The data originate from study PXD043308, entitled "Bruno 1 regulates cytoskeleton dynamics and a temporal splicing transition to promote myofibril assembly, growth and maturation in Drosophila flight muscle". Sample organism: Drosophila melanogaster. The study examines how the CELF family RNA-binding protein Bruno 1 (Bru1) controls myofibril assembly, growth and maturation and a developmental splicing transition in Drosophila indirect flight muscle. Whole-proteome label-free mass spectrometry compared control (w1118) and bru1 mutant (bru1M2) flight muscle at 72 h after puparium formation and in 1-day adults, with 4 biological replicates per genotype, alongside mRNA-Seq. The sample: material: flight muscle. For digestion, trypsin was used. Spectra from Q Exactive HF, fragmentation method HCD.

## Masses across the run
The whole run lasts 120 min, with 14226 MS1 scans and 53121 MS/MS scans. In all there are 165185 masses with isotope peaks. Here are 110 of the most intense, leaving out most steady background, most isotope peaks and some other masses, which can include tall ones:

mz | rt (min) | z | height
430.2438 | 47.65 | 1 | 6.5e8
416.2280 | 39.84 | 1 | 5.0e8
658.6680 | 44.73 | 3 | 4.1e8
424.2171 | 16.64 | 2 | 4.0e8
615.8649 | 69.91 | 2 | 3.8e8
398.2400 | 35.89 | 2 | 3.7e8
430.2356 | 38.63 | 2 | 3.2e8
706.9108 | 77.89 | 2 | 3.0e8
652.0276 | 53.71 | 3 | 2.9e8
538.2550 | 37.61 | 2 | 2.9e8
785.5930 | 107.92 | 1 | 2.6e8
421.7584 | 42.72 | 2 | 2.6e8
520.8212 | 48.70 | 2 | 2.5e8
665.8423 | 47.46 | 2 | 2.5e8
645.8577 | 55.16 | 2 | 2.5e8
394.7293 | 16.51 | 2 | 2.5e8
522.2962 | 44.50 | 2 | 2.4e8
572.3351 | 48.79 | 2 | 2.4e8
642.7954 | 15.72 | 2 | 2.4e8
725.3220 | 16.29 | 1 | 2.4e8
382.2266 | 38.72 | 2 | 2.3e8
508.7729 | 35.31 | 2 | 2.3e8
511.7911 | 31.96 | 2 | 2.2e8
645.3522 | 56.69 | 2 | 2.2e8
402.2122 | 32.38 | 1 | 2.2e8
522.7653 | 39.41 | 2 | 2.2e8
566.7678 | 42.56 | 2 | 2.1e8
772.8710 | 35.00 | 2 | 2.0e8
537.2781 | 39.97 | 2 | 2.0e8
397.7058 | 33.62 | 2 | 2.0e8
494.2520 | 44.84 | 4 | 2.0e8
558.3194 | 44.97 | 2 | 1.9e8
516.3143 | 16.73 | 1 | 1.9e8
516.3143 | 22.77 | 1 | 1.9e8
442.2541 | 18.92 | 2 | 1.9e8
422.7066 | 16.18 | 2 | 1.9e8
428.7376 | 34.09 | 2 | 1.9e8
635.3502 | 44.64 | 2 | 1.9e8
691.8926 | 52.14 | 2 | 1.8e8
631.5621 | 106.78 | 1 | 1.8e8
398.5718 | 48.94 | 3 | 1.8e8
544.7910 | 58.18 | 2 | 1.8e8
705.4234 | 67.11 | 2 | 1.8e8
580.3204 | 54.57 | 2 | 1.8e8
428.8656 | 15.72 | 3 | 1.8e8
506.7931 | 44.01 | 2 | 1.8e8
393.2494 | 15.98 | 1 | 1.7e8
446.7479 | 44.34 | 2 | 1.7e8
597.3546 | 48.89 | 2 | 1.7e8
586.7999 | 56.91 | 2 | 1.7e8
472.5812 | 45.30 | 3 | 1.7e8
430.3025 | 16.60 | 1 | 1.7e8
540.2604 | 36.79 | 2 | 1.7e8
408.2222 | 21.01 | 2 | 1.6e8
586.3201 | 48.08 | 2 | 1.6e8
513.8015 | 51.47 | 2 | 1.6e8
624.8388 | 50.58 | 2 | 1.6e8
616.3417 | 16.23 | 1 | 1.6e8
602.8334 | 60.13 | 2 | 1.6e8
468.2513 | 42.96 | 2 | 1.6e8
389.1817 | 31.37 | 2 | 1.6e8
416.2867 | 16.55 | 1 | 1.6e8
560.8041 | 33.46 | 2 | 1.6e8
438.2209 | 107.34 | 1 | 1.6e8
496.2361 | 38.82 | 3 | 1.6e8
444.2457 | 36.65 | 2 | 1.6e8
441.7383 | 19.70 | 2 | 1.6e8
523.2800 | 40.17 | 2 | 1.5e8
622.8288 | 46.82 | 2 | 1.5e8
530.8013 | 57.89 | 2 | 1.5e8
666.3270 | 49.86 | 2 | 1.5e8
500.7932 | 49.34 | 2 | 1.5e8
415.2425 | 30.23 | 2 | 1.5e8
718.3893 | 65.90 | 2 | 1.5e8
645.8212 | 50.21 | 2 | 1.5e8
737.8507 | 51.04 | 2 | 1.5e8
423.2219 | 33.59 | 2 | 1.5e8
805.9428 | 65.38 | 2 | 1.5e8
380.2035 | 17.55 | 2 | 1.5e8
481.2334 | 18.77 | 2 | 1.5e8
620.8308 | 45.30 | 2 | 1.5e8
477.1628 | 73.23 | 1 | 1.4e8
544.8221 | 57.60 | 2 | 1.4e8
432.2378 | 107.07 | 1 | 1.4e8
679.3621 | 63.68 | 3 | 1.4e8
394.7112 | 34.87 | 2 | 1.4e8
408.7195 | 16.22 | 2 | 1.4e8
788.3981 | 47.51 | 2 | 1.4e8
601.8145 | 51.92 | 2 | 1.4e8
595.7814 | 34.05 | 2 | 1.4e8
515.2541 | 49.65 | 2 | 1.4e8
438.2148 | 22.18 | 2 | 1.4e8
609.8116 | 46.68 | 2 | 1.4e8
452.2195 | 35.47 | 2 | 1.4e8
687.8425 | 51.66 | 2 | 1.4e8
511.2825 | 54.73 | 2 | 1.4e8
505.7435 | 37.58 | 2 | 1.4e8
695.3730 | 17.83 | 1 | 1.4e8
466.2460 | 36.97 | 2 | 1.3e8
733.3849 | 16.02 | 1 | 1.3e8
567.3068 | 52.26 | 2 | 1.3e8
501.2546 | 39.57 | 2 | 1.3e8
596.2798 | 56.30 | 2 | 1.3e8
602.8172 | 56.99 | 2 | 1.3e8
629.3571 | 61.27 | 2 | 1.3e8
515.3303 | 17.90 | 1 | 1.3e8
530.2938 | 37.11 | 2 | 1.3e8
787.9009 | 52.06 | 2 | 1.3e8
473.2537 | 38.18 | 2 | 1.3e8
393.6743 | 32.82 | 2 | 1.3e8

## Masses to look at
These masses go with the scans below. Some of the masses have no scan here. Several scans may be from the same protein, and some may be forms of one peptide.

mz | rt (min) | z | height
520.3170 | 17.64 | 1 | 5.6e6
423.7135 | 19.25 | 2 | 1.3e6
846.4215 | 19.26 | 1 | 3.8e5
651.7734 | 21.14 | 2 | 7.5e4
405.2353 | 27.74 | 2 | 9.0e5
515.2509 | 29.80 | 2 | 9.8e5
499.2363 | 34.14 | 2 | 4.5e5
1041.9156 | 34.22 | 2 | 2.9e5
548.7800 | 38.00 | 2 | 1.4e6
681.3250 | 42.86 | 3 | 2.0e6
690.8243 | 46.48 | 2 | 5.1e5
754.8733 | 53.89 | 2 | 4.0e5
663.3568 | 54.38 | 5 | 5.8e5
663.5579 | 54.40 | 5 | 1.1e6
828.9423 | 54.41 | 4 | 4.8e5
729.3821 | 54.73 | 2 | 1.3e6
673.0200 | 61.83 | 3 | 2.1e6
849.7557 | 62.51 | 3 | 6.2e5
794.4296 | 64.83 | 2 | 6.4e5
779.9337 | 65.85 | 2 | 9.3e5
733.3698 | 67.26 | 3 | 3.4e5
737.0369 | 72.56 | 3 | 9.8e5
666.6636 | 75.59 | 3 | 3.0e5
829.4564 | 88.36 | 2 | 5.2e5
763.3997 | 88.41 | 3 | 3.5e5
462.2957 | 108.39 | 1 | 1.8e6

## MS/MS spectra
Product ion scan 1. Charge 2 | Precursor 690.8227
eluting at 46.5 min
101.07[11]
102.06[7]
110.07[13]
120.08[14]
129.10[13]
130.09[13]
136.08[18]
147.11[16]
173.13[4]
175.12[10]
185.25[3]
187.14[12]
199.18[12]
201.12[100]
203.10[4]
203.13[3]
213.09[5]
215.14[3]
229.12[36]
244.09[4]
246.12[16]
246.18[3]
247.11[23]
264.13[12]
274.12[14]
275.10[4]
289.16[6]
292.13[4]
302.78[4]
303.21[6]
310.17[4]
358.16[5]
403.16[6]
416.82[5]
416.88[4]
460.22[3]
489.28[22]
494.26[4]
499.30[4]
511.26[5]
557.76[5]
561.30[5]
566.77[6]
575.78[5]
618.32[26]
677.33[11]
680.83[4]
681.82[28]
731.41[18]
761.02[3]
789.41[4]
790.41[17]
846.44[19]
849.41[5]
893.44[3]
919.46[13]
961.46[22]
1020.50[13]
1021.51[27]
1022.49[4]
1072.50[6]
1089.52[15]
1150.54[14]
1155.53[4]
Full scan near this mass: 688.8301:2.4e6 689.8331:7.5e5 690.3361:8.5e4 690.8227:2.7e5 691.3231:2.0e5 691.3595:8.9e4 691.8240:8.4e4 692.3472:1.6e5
Top candidate: QYQDDIESLNR
Posterior probability: 99%
Next best: none found
Protein: FGFR1 oncogene partner 2 homolog (Fgop2, Q9VM65)
Assigned peaks:
  101.07 a1
  102.06 E immonium
  136.08 Y immonium
  175.12 y1
  264.13 a2
  274.12 b2-18
  275.10 b2-17
  289.16 y2
  292.13 b2
  358.16 int(DIE)
  403.16 b3-17
  489.28 y4
  618.32 y5
  681.82 parent-18^2
  731.41 y6
  846.44 y7
  961.46 y8
  1072.50 y9-17
  1089.52 y9

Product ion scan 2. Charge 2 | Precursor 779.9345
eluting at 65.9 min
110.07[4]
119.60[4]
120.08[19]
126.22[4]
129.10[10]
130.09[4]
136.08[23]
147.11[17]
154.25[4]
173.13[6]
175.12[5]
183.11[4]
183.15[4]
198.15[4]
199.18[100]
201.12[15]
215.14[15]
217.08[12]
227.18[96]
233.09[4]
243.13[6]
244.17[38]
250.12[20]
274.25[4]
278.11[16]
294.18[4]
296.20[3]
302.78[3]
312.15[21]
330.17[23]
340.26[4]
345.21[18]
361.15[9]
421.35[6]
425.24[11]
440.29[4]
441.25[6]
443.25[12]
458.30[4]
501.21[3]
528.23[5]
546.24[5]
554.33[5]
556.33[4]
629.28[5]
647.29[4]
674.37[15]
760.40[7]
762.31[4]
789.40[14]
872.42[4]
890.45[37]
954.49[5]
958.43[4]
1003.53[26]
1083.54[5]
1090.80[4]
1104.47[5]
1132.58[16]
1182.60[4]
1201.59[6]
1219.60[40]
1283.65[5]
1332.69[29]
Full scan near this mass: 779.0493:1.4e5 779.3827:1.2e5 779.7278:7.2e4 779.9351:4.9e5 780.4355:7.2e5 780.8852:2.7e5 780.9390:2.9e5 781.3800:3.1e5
Top candidate: ILLSELTDTDLTPK
Posterior probability: 99%
Next best: none found
Protein: FI22513p1 (Pdpr, Q9W4K8)
Assigned peaks:
  129.10 y1-18
  130.09 y1-17
  147.11 y1
  173.13 int(LS-28)
  183.11 int(LS-18)
  199.18 a2
  201.12 int(LS)
  215.14 int(LT)
  217.08 int(SE)
  227.18 b2
  243.13 int(EL)
  244.17 y2
  312.15 int(LSE-18)
  330.17 int(LSE)
  340.26 b3
  345.21 y3
  440.29 y4-18
  443.25 int(LLSE)
  458.30 y4
  556.33 b5
  674.37 y6
  789.40 y7
  890.45 y8
  1003.53 y9
  1132.58 y10
  1201.59 y11-18
  1219.60 y11
  1332.69 y12
Probable second peptide in the scan: NYTVEDGDIIFFK/2 at m/z 780.88, with b2 278.11, y2 294.18, y3 441.25, y4 554.33, y8 954.49, y9 1083.54, y10 1182.60, y11 1283.65

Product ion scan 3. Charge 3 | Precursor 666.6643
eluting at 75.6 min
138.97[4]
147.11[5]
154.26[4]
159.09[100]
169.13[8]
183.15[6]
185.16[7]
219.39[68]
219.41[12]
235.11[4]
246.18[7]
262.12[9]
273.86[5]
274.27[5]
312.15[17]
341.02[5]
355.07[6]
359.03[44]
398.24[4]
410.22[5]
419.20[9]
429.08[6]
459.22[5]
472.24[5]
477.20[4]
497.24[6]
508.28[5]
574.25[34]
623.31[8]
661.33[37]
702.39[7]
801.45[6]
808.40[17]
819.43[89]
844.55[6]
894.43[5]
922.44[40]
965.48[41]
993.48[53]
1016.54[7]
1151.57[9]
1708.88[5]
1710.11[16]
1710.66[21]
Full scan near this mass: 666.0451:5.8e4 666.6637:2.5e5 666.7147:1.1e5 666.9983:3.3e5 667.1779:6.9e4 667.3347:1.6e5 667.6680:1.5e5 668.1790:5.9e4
Top candidate: RFDIEFNAWPVDFDVK
Posterior probability: 99%
Next best: none found
Protein: GH07444p (Dmel\CG1309, Q9VZF1)
Assigned peaks:
  147.11 y1
  159.09 W immonium
  246.18 y2
  262.12 int(FN)
  312.15 y5^2
  410.22 y7^2
  419.20 b3
  459.22 int(PVDF)
  477.20 int(VDFD)
  497.24 b8^2
  508.28 y4
  574.25 int(PVDFD)
  623.31 y5
  661.33 b5
  808.40 b6
  819.43 y7
  922.44 b7
  965.48 a8
  993.48 b8

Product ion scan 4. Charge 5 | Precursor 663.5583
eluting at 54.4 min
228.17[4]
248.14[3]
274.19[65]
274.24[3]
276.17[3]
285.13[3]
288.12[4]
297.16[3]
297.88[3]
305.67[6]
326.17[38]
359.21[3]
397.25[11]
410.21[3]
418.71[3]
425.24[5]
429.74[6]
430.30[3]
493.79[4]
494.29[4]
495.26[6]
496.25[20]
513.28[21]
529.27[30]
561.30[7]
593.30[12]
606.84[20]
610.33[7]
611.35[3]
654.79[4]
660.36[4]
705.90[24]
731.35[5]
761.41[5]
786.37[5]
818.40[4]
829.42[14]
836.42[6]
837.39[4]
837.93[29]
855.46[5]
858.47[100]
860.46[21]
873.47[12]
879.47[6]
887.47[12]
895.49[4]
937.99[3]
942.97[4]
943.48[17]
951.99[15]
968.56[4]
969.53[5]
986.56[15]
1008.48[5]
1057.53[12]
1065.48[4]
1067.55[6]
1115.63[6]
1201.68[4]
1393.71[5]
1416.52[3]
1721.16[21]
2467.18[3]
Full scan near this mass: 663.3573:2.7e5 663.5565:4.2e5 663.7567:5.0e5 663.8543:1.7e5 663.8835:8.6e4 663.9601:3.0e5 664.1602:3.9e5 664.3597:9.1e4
Top candidate: QIRDPPEGDVIRPSNVEPIDVKPTVTADVR selected as M+1
Posterior probability: 90%
Next best: none found
Protein: RH21315p (Rab11, Q8IGH2)
Assigned peaks:
  228.17 int(VK)
  248.14 b4-18^2
  274.19 y2
  288.12 int(TAD)
  297.16 b5-17^2
  305.67 b5^2
  326.17 int(VEP)
  410.21 b7-17^2
  418.71 b7^2
  425.24 int(PIDV)
  429.74 y8^2
  493.79 y9^2
  494.29 y9^2 isotope
  495.26 b4-18
  496.25 b4-17
  513.28 b4
  561.30 y5
  593.30 b5-17
  610.33 b5
  660.36 y6
  705.90 y13^2
  761.41 y7
  818.40 b7-18
  829.42 b15-17^2
  836.42 b7
  837.93 b15^2
  858.47 y8
  887.47 b16^2
  942.97 b17-18^2
  943.48 b17-17^2
  951.99 b17^2
  968.56 y9-18
  969.53 y9-17
  986.56 y9
  1008.48 b9

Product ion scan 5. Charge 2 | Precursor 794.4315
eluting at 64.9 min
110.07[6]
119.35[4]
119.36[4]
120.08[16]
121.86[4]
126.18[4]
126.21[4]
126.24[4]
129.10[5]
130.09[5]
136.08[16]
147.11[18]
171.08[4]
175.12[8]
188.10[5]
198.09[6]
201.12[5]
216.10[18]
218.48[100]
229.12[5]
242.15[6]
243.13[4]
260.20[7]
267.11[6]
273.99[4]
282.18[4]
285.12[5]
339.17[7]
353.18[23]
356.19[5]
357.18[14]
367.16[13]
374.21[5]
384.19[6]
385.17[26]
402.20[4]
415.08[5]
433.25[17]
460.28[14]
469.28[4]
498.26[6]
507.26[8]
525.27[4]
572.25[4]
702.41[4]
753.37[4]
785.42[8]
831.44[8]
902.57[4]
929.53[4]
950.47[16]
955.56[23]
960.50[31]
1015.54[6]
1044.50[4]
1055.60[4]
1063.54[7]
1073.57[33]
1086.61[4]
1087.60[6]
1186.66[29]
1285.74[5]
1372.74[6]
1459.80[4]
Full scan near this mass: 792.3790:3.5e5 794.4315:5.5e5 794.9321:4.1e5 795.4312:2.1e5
Top candidate: QSSVLIEEEIAEIK
Posterior probability: 99%
Next best: none found
Protein: Nuclear autoantigenic sperm protein homolog (Nasp, Q9I7K6)
Assigned peaks:
  129.10 y1-18
  130.09 y1-17
  147.11 y1
  188.10 a2
  198.09 b2-18
  216.10 b2
  260.20 y2
  285.12 b3-18
  384.19 b4-18
  385.17 b4-17
  402.20 b4
  460.28 y4
  498.26 b5-17
  702.41 y6
  785.42 parent-18^2
  831.44 y7
  960.50 y8
  1073.57 y9
  1186.66 y10
  1285.74 y11
  1372.74 y12
  1459.80 y13

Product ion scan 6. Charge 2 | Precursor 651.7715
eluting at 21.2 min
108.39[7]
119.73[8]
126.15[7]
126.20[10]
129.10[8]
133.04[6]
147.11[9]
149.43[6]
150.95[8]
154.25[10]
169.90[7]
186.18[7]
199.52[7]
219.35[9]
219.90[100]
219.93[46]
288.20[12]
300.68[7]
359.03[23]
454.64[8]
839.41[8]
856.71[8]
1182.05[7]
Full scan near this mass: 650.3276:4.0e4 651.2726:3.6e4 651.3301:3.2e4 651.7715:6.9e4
Top candidate: none found

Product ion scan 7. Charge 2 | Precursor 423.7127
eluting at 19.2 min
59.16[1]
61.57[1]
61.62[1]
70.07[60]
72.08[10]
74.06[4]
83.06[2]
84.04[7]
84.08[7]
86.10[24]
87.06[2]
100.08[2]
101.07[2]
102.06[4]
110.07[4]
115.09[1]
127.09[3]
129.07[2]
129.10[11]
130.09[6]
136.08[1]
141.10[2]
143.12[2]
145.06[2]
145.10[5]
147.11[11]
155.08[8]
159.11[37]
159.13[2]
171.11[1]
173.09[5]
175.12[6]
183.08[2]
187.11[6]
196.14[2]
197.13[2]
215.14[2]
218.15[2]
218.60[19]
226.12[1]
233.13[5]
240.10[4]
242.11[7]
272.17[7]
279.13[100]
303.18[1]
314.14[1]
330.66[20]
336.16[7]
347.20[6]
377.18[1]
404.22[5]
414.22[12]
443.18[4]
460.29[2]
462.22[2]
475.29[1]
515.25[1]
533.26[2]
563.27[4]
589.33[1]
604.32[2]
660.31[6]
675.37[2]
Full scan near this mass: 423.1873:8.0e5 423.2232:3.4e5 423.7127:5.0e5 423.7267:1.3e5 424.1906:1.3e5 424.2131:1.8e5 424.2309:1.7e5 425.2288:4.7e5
Top candidate: SVPTDEAK
Posterior probability: 98%
Next best: none found
Protein: RH21315p (Rab11, Q8IGH2)
Assigned peaks:
  70.07 P immonium
  72.08 V immonium
  74.06 T immonium
  84.04 E-18 immonium
  84.08 K-17 immonium
  102.06 E immonium
  129.10 y1-18
  130.09 y1-17
  147.11 y1
  159.11 a2
  187.11 b2
  218.15 y2
  330.66 y6^2
  443.18 int(PTDE)
  462.22 y4
  563.27 y5
  660.31 y6

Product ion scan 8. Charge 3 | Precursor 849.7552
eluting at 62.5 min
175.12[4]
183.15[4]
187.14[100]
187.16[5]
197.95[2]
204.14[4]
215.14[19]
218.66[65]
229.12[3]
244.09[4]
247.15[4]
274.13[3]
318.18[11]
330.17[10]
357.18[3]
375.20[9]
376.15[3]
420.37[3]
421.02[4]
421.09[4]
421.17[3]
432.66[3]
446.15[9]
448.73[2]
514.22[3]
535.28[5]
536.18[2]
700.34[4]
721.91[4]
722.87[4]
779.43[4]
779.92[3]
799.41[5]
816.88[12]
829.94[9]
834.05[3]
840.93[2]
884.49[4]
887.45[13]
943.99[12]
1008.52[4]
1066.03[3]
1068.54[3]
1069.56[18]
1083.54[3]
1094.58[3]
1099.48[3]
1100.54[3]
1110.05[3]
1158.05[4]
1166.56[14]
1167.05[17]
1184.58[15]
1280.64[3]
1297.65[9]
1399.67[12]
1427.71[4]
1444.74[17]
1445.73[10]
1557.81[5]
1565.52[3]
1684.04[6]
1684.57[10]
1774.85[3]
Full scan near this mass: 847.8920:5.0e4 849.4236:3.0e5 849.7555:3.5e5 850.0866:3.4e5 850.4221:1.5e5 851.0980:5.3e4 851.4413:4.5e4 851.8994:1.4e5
Top candidate: TIDSNEIDTLFIDNRPNNVGNGK selected as M+1
Posterior probability: 75%
Next best: TIDSN[Deamidated]EIDTLFIDNRPNNVGNGK (prob. 25%)
Protein: GH07444p (Dmel\CG1309, Q9VZF1)
Assigned peaks (first sequence):
  187.14 a2
  204.14 y2
  215.14 b2
  229.12 int(ID)
  244.09 int(NE)
  318.18 y3
  330.17 b3
  357.18 int(NEI)
  375.20 y4
  446.15 int(DSNE)
  514.22 b5-17
  535.28 y10^2
  722.87 y13^2
  799.41 y8
  829.94 y15^2
  887.45 y16^2
  943.99 y17^2
  1008.52 y18^2
  1069.56 y10
  1100.54 y20-17^2
  1158.05 y21-17^2
  1166.56 y21^2
  1184.58 y11
  1280.64 y12-17
  1297.65 y12
  1427.71 y13-17
  1444.74 y13
  1557.81 y14

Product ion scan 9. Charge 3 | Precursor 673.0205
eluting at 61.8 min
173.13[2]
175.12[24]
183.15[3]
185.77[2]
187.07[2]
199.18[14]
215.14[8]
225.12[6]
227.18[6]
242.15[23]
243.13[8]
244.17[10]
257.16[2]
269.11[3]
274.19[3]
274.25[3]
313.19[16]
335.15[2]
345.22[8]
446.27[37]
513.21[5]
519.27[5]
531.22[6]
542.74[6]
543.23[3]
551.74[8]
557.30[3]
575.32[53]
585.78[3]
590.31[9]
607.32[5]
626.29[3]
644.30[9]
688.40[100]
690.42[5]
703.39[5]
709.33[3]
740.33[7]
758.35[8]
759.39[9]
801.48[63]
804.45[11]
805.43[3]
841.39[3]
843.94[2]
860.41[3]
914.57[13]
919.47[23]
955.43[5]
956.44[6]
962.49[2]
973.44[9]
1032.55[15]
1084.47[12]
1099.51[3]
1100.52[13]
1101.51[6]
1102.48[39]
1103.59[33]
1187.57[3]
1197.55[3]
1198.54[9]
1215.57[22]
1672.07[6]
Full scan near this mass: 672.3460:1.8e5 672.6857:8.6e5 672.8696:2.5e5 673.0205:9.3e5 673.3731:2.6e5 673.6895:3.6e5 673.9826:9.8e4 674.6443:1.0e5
Top candidate: AKVVDWC[Carbamidomethyl]NELVIASPSTK
Posterior probability: 90%
Next best: ETYHLNTNELILETAVR selected as M+1 (prob. 5%)
Protein: Symplekin (Sym, Q8MSU4)
Assigned peaks (first sequence):
  519.27 y5
  542.74 b9-18^2
  543.23 b9-17^2
  551.74 b9^2
  590.31 y6
  703.39 y7
  841.39 b7-18
  955.43 b8-18
  956.44 b8-17
  973.44 b8
  1084.47 b9-18
  1102.48 b9
  1187.57 a10
  1197.55 b10-18
  1198.54 b10-17
  1215.57 b10

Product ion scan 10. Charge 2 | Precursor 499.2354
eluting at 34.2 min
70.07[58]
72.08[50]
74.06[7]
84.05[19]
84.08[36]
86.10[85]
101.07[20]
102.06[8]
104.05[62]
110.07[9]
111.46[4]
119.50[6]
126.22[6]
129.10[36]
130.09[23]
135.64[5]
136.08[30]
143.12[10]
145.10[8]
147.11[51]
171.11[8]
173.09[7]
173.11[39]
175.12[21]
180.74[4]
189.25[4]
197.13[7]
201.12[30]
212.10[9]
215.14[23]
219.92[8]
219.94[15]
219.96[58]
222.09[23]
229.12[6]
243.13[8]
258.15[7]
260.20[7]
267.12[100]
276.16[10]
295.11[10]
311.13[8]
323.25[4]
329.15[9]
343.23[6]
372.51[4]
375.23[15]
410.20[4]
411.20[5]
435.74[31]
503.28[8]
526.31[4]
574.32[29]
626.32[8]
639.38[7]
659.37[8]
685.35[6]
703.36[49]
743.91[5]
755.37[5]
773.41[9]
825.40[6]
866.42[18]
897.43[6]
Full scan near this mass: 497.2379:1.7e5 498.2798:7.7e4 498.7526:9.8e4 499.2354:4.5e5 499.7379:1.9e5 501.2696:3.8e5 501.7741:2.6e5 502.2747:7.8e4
Top candidate: MYEAGAVEK
Posterior probability: 99%
Next best: none found
Protein: GH07444p (Dmel\CG1309, Q9VZF1)
Assigned peaks:
  72.08 V immonium
  84.05 E-18 immonium
  84.08 K-17 immonium
  102.06 E immonium
  104.05 M immonium
  129.10 y1-18
  130.09 y1-17
  136.08 Y immonium
  147.11 y1
  258.15 y2-18
  267.12 a2
  276.16 y2
  295.11 b2
  329.15 int(EAGA)
  375.23 y3
  503.28 y5
  574.32 y6
  685.35 y7-18
  703.36 y7
  866.42 y8

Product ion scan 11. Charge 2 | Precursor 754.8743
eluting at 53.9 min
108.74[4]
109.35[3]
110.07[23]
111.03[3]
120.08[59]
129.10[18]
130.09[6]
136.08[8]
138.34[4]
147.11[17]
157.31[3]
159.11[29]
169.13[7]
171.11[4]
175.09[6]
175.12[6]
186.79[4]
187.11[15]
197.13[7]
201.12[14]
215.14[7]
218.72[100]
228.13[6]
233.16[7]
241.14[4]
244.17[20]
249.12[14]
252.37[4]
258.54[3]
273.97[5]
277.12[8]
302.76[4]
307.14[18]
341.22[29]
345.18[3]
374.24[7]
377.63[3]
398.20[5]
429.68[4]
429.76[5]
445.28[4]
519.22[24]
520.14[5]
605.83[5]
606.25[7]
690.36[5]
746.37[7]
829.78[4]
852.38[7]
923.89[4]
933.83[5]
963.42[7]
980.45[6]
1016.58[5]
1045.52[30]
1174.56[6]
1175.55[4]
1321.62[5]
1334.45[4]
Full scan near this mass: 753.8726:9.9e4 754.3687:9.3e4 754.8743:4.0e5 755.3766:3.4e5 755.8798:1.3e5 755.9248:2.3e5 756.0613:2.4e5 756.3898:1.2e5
Top candidate: LTNSLQVFSPDC[Carbamidomethyl]K
Posterior probability: 99%
Next best: none found
Protein: FI22513p1 (Pdpr, Q9W4K8)
Assigned peaks:
  120.08 F immonium
  129.10 y1-18
  130.09 y1-17
  147.11 y1
  197.13 b2-18
  215.14 b2
  307.14 y2
  341.22 int(LQV)
  398.20 b4-18
  519.22 y4
  606.25 y5
  746.37 parent-17^2
  852.38 y7
  963.42 y8-17
  980.45 y8
Probable second peptide in the scan: SVFEGELNEENLK/2 at m/z 754.37, with b2 187.11, y3 374.24, y9 1045.52, y10 1174.56, y11 1321.62

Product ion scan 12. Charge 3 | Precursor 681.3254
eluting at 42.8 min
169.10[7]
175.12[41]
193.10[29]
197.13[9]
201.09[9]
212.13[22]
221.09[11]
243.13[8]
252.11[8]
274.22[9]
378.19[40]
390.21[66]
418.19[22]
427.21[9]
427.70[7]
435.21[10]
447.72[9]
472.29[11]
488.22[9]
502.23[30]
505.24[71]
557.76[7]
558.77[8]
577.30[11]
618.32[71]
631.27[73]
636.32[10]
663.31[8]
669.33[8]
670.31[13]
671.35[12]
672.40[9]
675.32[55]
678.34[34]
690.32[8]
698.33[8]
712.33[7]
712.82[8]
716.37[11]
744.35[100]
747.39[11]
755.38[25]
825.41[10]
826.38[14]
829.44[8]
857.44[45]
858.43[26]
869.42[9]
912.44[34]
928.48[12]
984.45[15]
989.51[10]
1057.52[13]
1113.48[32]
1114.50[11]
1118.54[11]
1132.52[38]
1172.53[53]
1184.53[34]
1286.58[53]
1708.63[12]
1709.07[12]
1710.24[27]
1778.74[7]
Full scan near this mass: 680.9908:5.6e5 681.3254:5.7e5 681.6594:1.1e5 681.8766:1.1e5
Top candidate: RTEDEIIAEDNHIDTNR selected as M+1
Posterior probability: 99%
Next best: none found
Protein: GH07444p (Dmel\CG1309, Q9VZF1)
Assigned peaks:
  175.12 y1
  201.09 int(AE)
  243.13 int(EI)
  252.11 int(NH)
  378.19 y6^2
  390.21 y3
  435.21 y7^2
  488.22 y4-17
  502.23 b4
  505.24 y4
  618.32 y5
  631.27 b5
  675.32 parent-17^3
  712.33 b12^2
  744.35 b6
  755.38 y6
  826.38 b14^2
  829.44 a7
  857.44 b7
  869.42 y7
  928.48 b8
  984.45 y8
  1057.52 b9
  1113.48 y9
  1172.53 b10
  1184.53 y10
  1286.58 b11

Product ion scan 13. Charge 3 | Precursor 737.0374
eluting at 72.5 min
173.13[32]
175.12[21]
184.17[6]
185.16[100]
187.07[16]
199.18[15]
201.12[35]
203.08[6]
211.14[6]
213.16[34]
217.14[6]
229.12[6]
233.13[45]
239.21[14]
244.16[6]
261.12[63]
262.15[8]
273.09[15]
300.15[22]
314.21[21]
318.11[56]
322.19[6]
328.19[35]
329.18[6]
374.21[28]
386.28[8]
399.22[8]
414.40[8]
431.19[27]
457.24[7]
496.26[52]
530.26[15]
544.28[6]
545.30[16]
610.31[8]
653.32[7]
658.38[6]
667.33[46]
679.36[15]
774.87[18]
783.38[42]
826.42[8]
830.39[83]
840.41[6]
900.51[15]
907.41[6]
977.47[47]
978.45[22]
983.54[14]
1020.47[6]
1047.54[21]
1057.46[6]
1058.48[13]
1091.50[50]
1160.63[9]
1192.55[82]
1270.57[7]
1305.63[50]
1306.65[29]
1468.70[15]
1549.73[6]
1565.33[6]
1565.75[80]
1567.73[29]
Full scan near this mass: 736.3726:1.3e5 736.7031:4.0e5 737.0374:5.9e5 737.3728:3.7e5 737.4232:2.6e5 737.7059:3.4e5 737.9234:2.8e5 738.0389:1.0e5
Top candidate: no peptide assigned

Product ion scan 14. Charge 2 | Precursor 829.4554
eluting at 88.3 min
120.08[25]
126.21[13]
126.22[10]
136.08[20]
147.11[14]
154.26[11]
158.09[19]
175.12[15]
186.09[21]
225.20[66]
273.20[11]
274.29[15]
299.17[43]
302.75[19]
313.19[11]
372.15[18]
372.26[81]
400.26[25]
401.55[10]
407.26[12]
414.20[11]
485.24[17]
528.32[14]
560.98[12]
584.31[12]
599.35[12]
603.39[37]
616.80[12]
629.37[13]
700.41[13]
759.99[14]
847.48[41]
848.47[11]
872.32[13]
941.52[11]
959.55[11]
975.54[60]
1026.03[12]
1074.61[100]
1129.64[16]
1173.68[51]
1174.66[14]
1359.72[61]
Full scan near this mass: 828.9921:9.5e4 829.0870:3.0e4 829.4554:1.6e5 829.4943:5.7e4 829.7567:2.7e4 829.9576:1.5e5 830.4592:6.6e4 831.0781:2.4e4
Top candidate: NAIDAVVQFAINNLR
Posterior probability: 99%
Next best: none found
Protein: GH07444p (Dmel\CG1309, Q9VZF1)
Assigned peaks:
  120.08 F immonium
  158.09 a2
  175.12 y1
  186.09 b2
  299.17 b3
  414.20 b4
  485.24 b5
  584.31 b6
  629.37 y5
  700.41 y6
  847.48 y7
  975.54 y8
  1074.61 y9
  1173.68 y10
  1359.72 y12

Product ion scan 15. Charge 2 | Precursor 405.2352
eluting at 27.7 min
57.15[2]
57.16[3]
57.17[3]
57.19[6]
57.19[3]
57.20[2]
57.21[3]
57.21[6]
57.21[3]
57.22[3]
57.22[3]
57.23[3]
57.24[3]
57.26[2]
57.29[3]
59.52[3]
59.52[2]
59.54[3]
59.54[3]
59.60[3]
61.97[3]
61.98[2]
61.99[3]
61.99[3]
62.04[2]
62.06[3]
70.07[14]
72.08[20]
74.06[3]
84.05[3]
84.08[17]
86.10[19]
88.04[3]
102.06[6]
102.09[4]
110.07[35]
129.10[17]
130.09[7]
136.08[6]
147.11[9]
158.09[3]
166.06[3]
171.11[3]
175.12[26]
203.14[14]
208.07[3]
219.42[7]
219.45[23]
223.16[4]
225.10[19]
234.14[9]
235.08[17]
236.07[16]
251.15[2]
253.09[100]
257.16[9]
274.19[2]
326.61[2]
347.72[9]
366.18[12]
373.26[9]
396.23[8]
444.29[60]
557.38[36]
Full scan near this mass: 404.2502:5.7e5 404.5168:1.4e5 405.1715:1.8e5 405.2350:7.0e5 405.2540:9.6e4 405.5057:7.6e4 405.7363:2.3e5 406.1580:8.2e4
Top candidate: DHIAVVR
Posterior probability: 99%
Next best: none found
Protein: Proteasome assembly chaperone 1 (PSMG1, Q9VNI4)
Assigned peaks:
  72.08 V immonium
  86.10 L/I immonium
  88.04 a1
  110.07 H immonium
  158.09 y1-17
  171.11 int(AV)
  175.12 y1
  223.16 int(HI-28)
  225.10 a2
  235.08 b2-18
  251.15 int(HI)
  253.09 b2
  257.16 y2-17
  274.19 y2
  347.72 y6^2
  366.18 b3
  373.26 y3
  396.23 parent-18^2
  444.29 y4
  557.38 y5

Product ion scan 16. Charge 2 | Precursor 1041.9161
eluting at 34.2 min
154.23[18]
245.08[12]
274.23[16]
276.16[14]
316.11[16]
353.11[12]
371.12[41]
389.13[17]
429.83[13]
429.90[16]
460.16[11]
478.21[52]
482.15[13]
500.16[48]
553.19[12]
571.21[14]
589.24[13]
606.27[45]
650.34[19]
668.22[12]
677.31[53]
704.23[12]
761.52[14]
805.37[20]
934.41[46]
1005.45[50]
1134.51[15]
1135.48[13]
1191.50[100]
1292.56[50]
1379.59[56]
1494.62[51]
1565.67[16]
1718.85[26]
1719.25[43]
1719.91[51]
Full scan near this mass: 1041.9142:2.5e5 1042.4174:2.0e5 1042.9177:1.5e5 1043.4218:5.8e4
Top candidate: EGSDEADSTGEAEQAQSDEK
Posterior probability: 99%
Next best: none found
Protein: Nuclear autoantigenic sperm protein homolog (Nasp, Q9I7K6)
Assigned peaks:
  245.08 int(DE)
  276.16 y2
  316.11 int(DEA)
  371.12 b4-18
  389.13 b4
  478.21 y4
  500.16 b5-18
  571.21 b6-18
  589.24 y5-17
  606.27 y5
  677.31 y6
  805.37 y7
  934.41 y8
  1005.45 y9
  1191.50 y11
  1292.56 y12
  1379.59 y13
  1494.62 y14
  1565.67 y15

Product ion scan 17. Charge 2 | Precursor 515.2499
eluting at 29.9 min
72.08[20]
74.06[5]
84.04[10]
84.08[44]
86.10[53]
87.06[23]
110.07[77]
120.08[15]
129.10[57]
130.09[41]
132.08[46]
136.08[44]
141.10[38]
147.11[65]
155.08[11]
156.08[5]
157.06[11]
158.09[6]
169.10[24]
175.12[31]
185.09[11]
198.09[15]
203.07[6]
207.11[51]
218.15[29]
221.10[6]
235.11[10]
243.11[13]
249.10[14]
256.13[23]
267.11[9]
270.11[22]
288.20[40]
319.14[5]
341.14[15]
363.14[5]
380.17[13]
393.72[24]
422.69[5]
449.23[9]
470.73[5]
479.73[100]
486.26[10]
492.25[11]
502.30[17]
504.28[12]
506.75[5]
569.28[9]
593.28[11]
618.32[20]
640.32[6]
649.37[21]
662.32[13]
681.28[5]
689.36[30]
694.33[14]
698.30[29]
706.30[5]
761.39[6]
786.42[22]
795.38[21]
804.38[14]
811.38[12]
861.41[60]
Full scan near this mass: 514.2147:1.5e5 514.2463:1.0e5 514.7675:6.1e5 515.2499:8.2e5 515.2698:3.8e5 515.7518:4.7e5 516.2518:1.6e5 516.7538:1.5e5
Top candidate: APGDANSELR
Posterior probability: 99%
Next best: none found
Protein: GH07444p (Dmel\CG1309, Q9VZF1)
Assigned peaks:
  84.04 E-18 immonium
  86.10 L/I immonium
  87.06 N immonium
  141.10 a2
  158.09 y1-17
  169.10 b2
  175.12 y1
  270.11 int(PGD)
  288.20 y2
  341.14 b4
  422.69 y8-17^2
  470.73 y9-18^2
  479.73 y9^2
  486.26 y4-18
  504.28 y4
  618.32 y5
  689.36 y6
  804.38 y7
  861.41 y8

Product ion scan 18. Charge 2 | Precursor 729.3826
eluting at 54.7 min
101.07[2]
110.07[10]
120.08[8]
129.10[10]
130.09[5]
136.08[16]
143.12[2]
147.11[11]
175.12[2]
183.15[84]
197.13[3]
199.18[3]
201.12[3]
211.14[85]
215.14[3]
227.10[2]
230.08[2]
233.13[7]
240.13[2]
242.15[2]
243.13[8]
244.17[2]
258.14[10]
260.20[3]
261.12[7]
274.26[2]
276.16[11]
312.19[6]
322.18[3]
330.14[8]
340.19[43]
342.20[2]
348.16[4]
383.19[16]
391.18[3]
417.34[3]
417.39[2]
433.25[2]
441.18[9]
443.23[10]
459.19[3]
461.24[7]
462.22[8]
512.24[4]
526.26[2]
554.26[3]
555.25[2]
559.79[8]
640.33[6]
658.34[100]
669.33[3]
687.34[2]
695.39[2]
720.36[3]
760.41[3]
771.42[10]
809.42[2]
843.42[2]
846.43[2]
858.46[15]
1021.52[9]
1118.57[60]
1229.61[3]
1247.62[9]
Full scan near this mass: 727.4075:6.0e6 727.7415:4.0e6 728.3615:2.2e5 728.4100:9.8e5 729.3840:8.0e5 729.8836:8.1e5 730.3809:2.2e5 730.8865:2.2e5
Top candidate: PLEPYSIPVADEK
Posterior probability: 99%
Next best: none found
Protein: GH07444p (Dmel\CG1309, Q9VZF1)
Assigned peaks:
  129.10 y1-18
  130.09 y1-17
  136.08 Y immonium
  147.11 y1
  183.15 a2
  197.13 int(PV)
  201.12 int(SI)
  211.14 b2
  215.14 int(LE-28)
  227.10 int(EP)
  233.13 int(PY-28)
  243.13 int(LE)
  258.14 y2-18
  261.12 int(PY)
  276.16 y2
  312.19 a3
  322.18 b3-18
  330.14 int(PYS-18)
  340.19 b3
  348.16 int(PYS)
  383.19 int(PVAD)
  391.18 y3
  461.24 int(PYSI)
  462.22 y4
  512.24 int(PVADE)
  559.79 y10^2
  640.33 y6-18
  658.34 y6
  669.33 b6-18
  687.34 b6
  771.42 y7
  858.46 y8
  1021.52 y9
  1118.57 y10
  1229.61 y11-18
  1247.62 y11

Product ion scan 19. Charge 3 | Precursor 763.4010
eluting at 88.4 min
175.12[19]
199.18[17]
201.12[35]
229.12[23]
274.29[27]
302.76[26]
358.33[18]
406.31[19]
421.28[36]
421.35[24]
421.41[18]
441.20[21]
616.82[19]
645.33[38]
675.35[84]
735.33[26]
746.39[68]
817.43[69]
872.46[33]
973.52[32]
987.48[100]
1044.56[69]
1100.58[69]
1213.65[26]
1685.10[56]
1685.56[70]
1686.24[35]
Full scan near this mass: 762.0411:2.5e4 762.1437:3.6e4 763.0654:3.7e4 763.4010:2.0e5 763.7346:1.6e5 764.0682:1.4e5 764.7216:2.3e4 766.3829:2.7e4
Top candidate: DITELEAPNFIAGVAAGVASWR selected as M+1
Posterior probability: 90%
Next best: none found
Protein: Proteasome assembly chaperone 1 (PSMG1, Q9VNI4)
Assigned peaks:
  175.12 y1
  201.12 a2
  229.12 b2
  441.20 b4-18
  675.35 y6
  746.39 y7
  817.43 y8
  973.52 y10
  1044.56 y11
Probable second peptide in the scan: FDVNTSAIQVLIDQVNNLER/3 at m/z 763.40, with y5 645.33, y7 872.46, y8 987.48, y9 1100.58, y10 1213.65

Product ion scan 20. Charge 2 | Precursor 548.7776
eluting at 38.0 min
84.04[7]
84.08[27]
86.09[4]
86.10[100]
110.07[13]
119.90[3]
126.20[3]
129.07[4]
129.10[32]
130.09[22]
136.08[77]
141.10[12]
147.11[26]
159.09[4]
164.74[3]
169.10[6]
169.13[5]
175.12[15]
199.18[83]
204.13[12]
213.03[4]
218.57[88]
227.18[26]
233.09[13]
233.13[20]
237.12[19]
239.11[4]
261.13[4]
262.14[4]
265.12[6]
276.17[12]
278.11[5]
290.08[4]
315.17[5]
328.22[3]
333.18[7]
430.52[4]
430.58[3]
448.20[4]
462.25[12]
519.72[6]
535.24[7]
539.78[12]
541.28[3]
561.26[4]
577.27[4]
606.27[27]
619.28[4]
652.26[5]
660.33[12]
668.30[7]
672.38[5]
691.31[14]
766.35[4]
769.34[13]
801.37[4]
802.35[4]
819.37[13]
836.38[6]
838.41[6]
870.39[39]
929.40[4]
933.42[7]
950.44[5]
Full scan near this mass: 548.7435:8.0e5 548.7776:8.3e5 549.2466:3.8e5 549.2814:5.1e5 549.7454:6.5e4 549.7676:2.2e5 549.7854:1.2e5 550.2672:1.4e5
Top candidate: LITYASDEGK
Posterior probability: 99%
Next best: none found
Protein: GH07444p (Dmel\CG1309, Q9VZF1)
Assigned peaks:
  84.04 E-18 immonium
  84.08 K-17 immonium
  86.10 L/I immonium
  129.10 y1-18
  130.09 y1-17
  136.08 Y immonium
  147.11 y1
  199.18 a2
  204.13 y2
  227.18 b2
  237.12 int(TY-28)
  265.12 int(TY)
  315.17 y3-18
  328.22 b3
  333.18 y3
  448.20 y4
  535.24 y5
  606.27 y6
  769.34 y7
  870.39 y8
  950.44 b9
Probable second peptide in the scan: YNQNDWTR/2 at m/z 548.74, with y1 175.12, y2 276.17, b2 278.11, y3 462.25, y4 577.27, y5 691.31, y6 819.37, y7 933.42

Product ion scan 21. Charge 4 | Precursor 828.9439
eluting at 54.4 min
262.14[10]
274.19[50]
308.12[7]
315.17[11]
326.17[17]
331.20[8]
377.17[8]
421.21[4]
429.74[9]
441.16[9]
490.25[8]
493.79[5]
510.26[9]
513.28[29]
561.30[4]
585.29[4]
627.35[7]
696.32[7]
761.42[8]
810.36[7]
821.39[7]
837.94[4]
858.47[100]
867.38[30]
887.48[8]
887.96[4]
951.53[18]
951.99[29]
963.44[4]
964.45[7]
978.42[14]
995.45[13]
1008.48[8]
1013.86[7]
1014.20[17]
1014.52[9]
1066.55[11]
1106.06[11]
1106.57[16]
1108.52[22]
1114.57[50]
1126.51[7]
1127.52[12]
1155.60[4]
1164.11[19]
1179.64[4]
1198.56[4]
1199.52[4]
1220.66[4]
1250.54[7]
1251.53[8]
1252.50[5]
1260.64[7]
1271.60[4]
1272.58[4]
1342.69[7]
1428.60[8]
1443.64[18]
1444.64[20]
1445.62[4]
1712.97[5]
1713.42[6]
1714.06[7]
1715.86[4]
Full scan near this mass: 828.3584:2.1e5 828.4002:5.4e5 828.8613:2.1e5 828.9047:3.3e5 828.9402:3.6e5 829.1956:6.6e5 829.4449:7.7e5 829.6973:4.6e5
Top candidate: QIRDPPEGDVIRPSNVEPIDVKPTVTADVR
Posterior probability: 90%
Next best: none found
Protein: RH21315p (Rab11, Q8IGH2)
Assigned peaks:
  274.19 y2
  326.17 int(VEP)
  429.74 y8^2
  493.79 y9^2
  513.28 b4
  561.30 y5
  585.29 int(PTVTAD)
  761.42 y7
  837.94 b15^2
  858.47 y8
  887.48 b16^2
  951.99 b17^2
  1008.48 b9
  1013.86 b28^3
  1014.20 b28^3 isotope
  1106.06 b20-17^2
  1114.57 b20^2
  1155.60 b21-17^2
  1164.11 b21^2

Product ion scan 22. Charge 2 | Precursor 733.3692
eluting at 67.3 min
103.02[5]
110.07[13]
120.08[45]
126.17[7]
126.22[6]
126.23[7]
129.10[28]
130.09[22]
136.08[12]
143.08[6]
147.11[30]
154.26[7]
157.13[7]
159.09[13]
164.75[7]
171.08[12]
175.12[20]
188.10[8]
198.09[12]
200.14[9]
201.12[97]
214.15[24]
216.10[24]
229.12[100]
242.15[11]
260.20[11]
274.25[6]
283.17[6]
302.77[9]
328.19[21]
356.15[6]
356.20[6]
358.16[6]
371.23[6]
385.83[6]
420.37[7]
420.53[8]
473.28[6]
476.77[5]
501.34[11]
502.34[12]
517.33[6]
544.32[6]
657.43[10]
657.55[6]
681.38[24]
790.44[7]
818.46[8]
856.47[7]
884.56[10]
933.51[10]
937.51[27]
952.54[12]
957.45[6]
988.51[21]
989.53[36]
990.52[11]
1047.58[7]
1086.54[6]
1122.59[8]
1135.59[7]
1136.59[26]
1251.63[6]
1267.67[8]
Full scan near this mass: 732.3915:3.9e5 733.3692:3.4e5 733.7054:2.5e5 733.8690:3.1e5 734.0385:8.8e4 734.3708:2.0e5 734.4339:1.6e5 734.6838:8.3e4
Top candidate: unidentified

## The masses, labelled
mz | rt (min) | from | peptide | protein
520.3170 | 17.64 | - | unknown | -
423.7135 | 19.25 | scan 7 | SVPTDEAK | Rab11
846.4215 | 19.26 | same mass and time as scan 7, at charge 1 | SVPTDEAK | Rab11
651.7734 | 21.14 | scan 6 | unknown | -
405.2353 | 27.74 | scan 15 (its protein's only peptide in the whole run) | DHIAVVR | PSMG1 (rests on one peptide)
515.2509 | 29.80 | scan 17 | APGDANSELR | GH07444p (Q9VZF1)
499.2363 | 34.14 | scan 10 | MYEAGAVEK | GH07444p (Q9VZF1)
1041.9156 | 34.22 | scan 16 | EGSDEADSTGEAEQAQSDEK | Nasp
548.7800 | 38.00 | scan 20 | LITYASDEGK | GH07444p (Q9VZF1)
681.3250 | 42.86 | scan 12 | RTEDEIIAEDNHIDTNR selected as M+1 | GH07444p (Q9VZF1)
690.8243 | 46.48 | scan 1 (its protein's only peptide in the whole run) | QYQDDIESLNR | Fgop2 (rests on one peptide)
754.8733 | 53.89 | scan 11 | LTNSLQVFSPDC[Carbamidomethyl]K | Pdpr
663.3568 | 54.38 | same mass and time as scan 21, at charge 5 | QIRDPPEGDVIRPSNVEPIDVKPTVTADVR | Rab11
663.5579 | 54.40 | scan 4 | QIRDPPEGDVIRPSNVEPIDVKPTVTADVR selected as M+1 | Rab11
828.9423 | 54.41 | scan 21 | QIRDPPEGDVIRPSNVEPIDVKPTVTADVR | Rab11
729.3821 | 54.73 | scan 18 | PLEPYSIPVADEK | GH07444p (Q9VZF1)
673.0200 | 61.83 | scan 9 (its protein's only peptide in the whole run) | AKVVDWC[Carbamidomethyl]NELVIASPSTK | Sym (rests on one peptide)
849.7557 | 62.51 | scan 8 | TIDSNEIDTLFIDNRPNNVGNGK selected as M+1 (uncertain) | GH07444p (Q9VZF1)
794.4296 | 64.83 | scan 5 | QSSVLIEEEIAEIK | Nasp
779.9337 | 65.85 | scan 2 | ILLSELTDTDLTPK | Pdpr
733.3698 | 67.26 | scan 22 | unknown | -
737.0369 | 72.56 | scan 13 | unknown | -
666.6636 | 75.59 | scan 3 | RFDIEFNAWPVDFDVK | GH07444p (Q9VZF1)
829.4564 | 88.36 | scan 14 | NAIDAVVQFAINNLR | GH07444p (Q9VZF1)
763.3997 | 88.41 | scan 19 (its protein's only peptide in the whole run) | DITELEAPNFIAGVAAGVASWR selected as M+1 | PSMG1 (rests on one peptide)
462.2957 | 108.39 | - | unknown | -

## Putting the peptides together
- Scans 2 and 11: 2 peptides of FI22513p1 (Pdpr, Q9W4K8). These scans cover residues 381-393 and 668-681 of its 939 residues.
- Scans 3, 8, 10, 12, 14, 17, 18 and 20: 8 peptides of GH07444p (Dmel\CG1309, Q9VZF1). These scans cover residues 26-34, 118-143, 221-243, 293-307, 391-407, 439-451 and 457-466 of its 524 residues.
- Scans 4, 7 and 21: 2 peptides of RH21315p (Rab11, Q8IGH2). These scans cover residues 133-140 and 180-209 of its 214 residues.
- Scans 5 and 16: 2 peptides of Nuclear autoantigenic sperm protein homolog (Nasp, Q9I7K6). These scans cover residues 177-196 and 351-364 of its 492 residues.
- Scans 15 and 19: 2 peptides of Proteasome assembly chaperone 1 (PSMG1, Q9VNI4). These scans cover residues 146-152 and 160-181 of its 235 residues.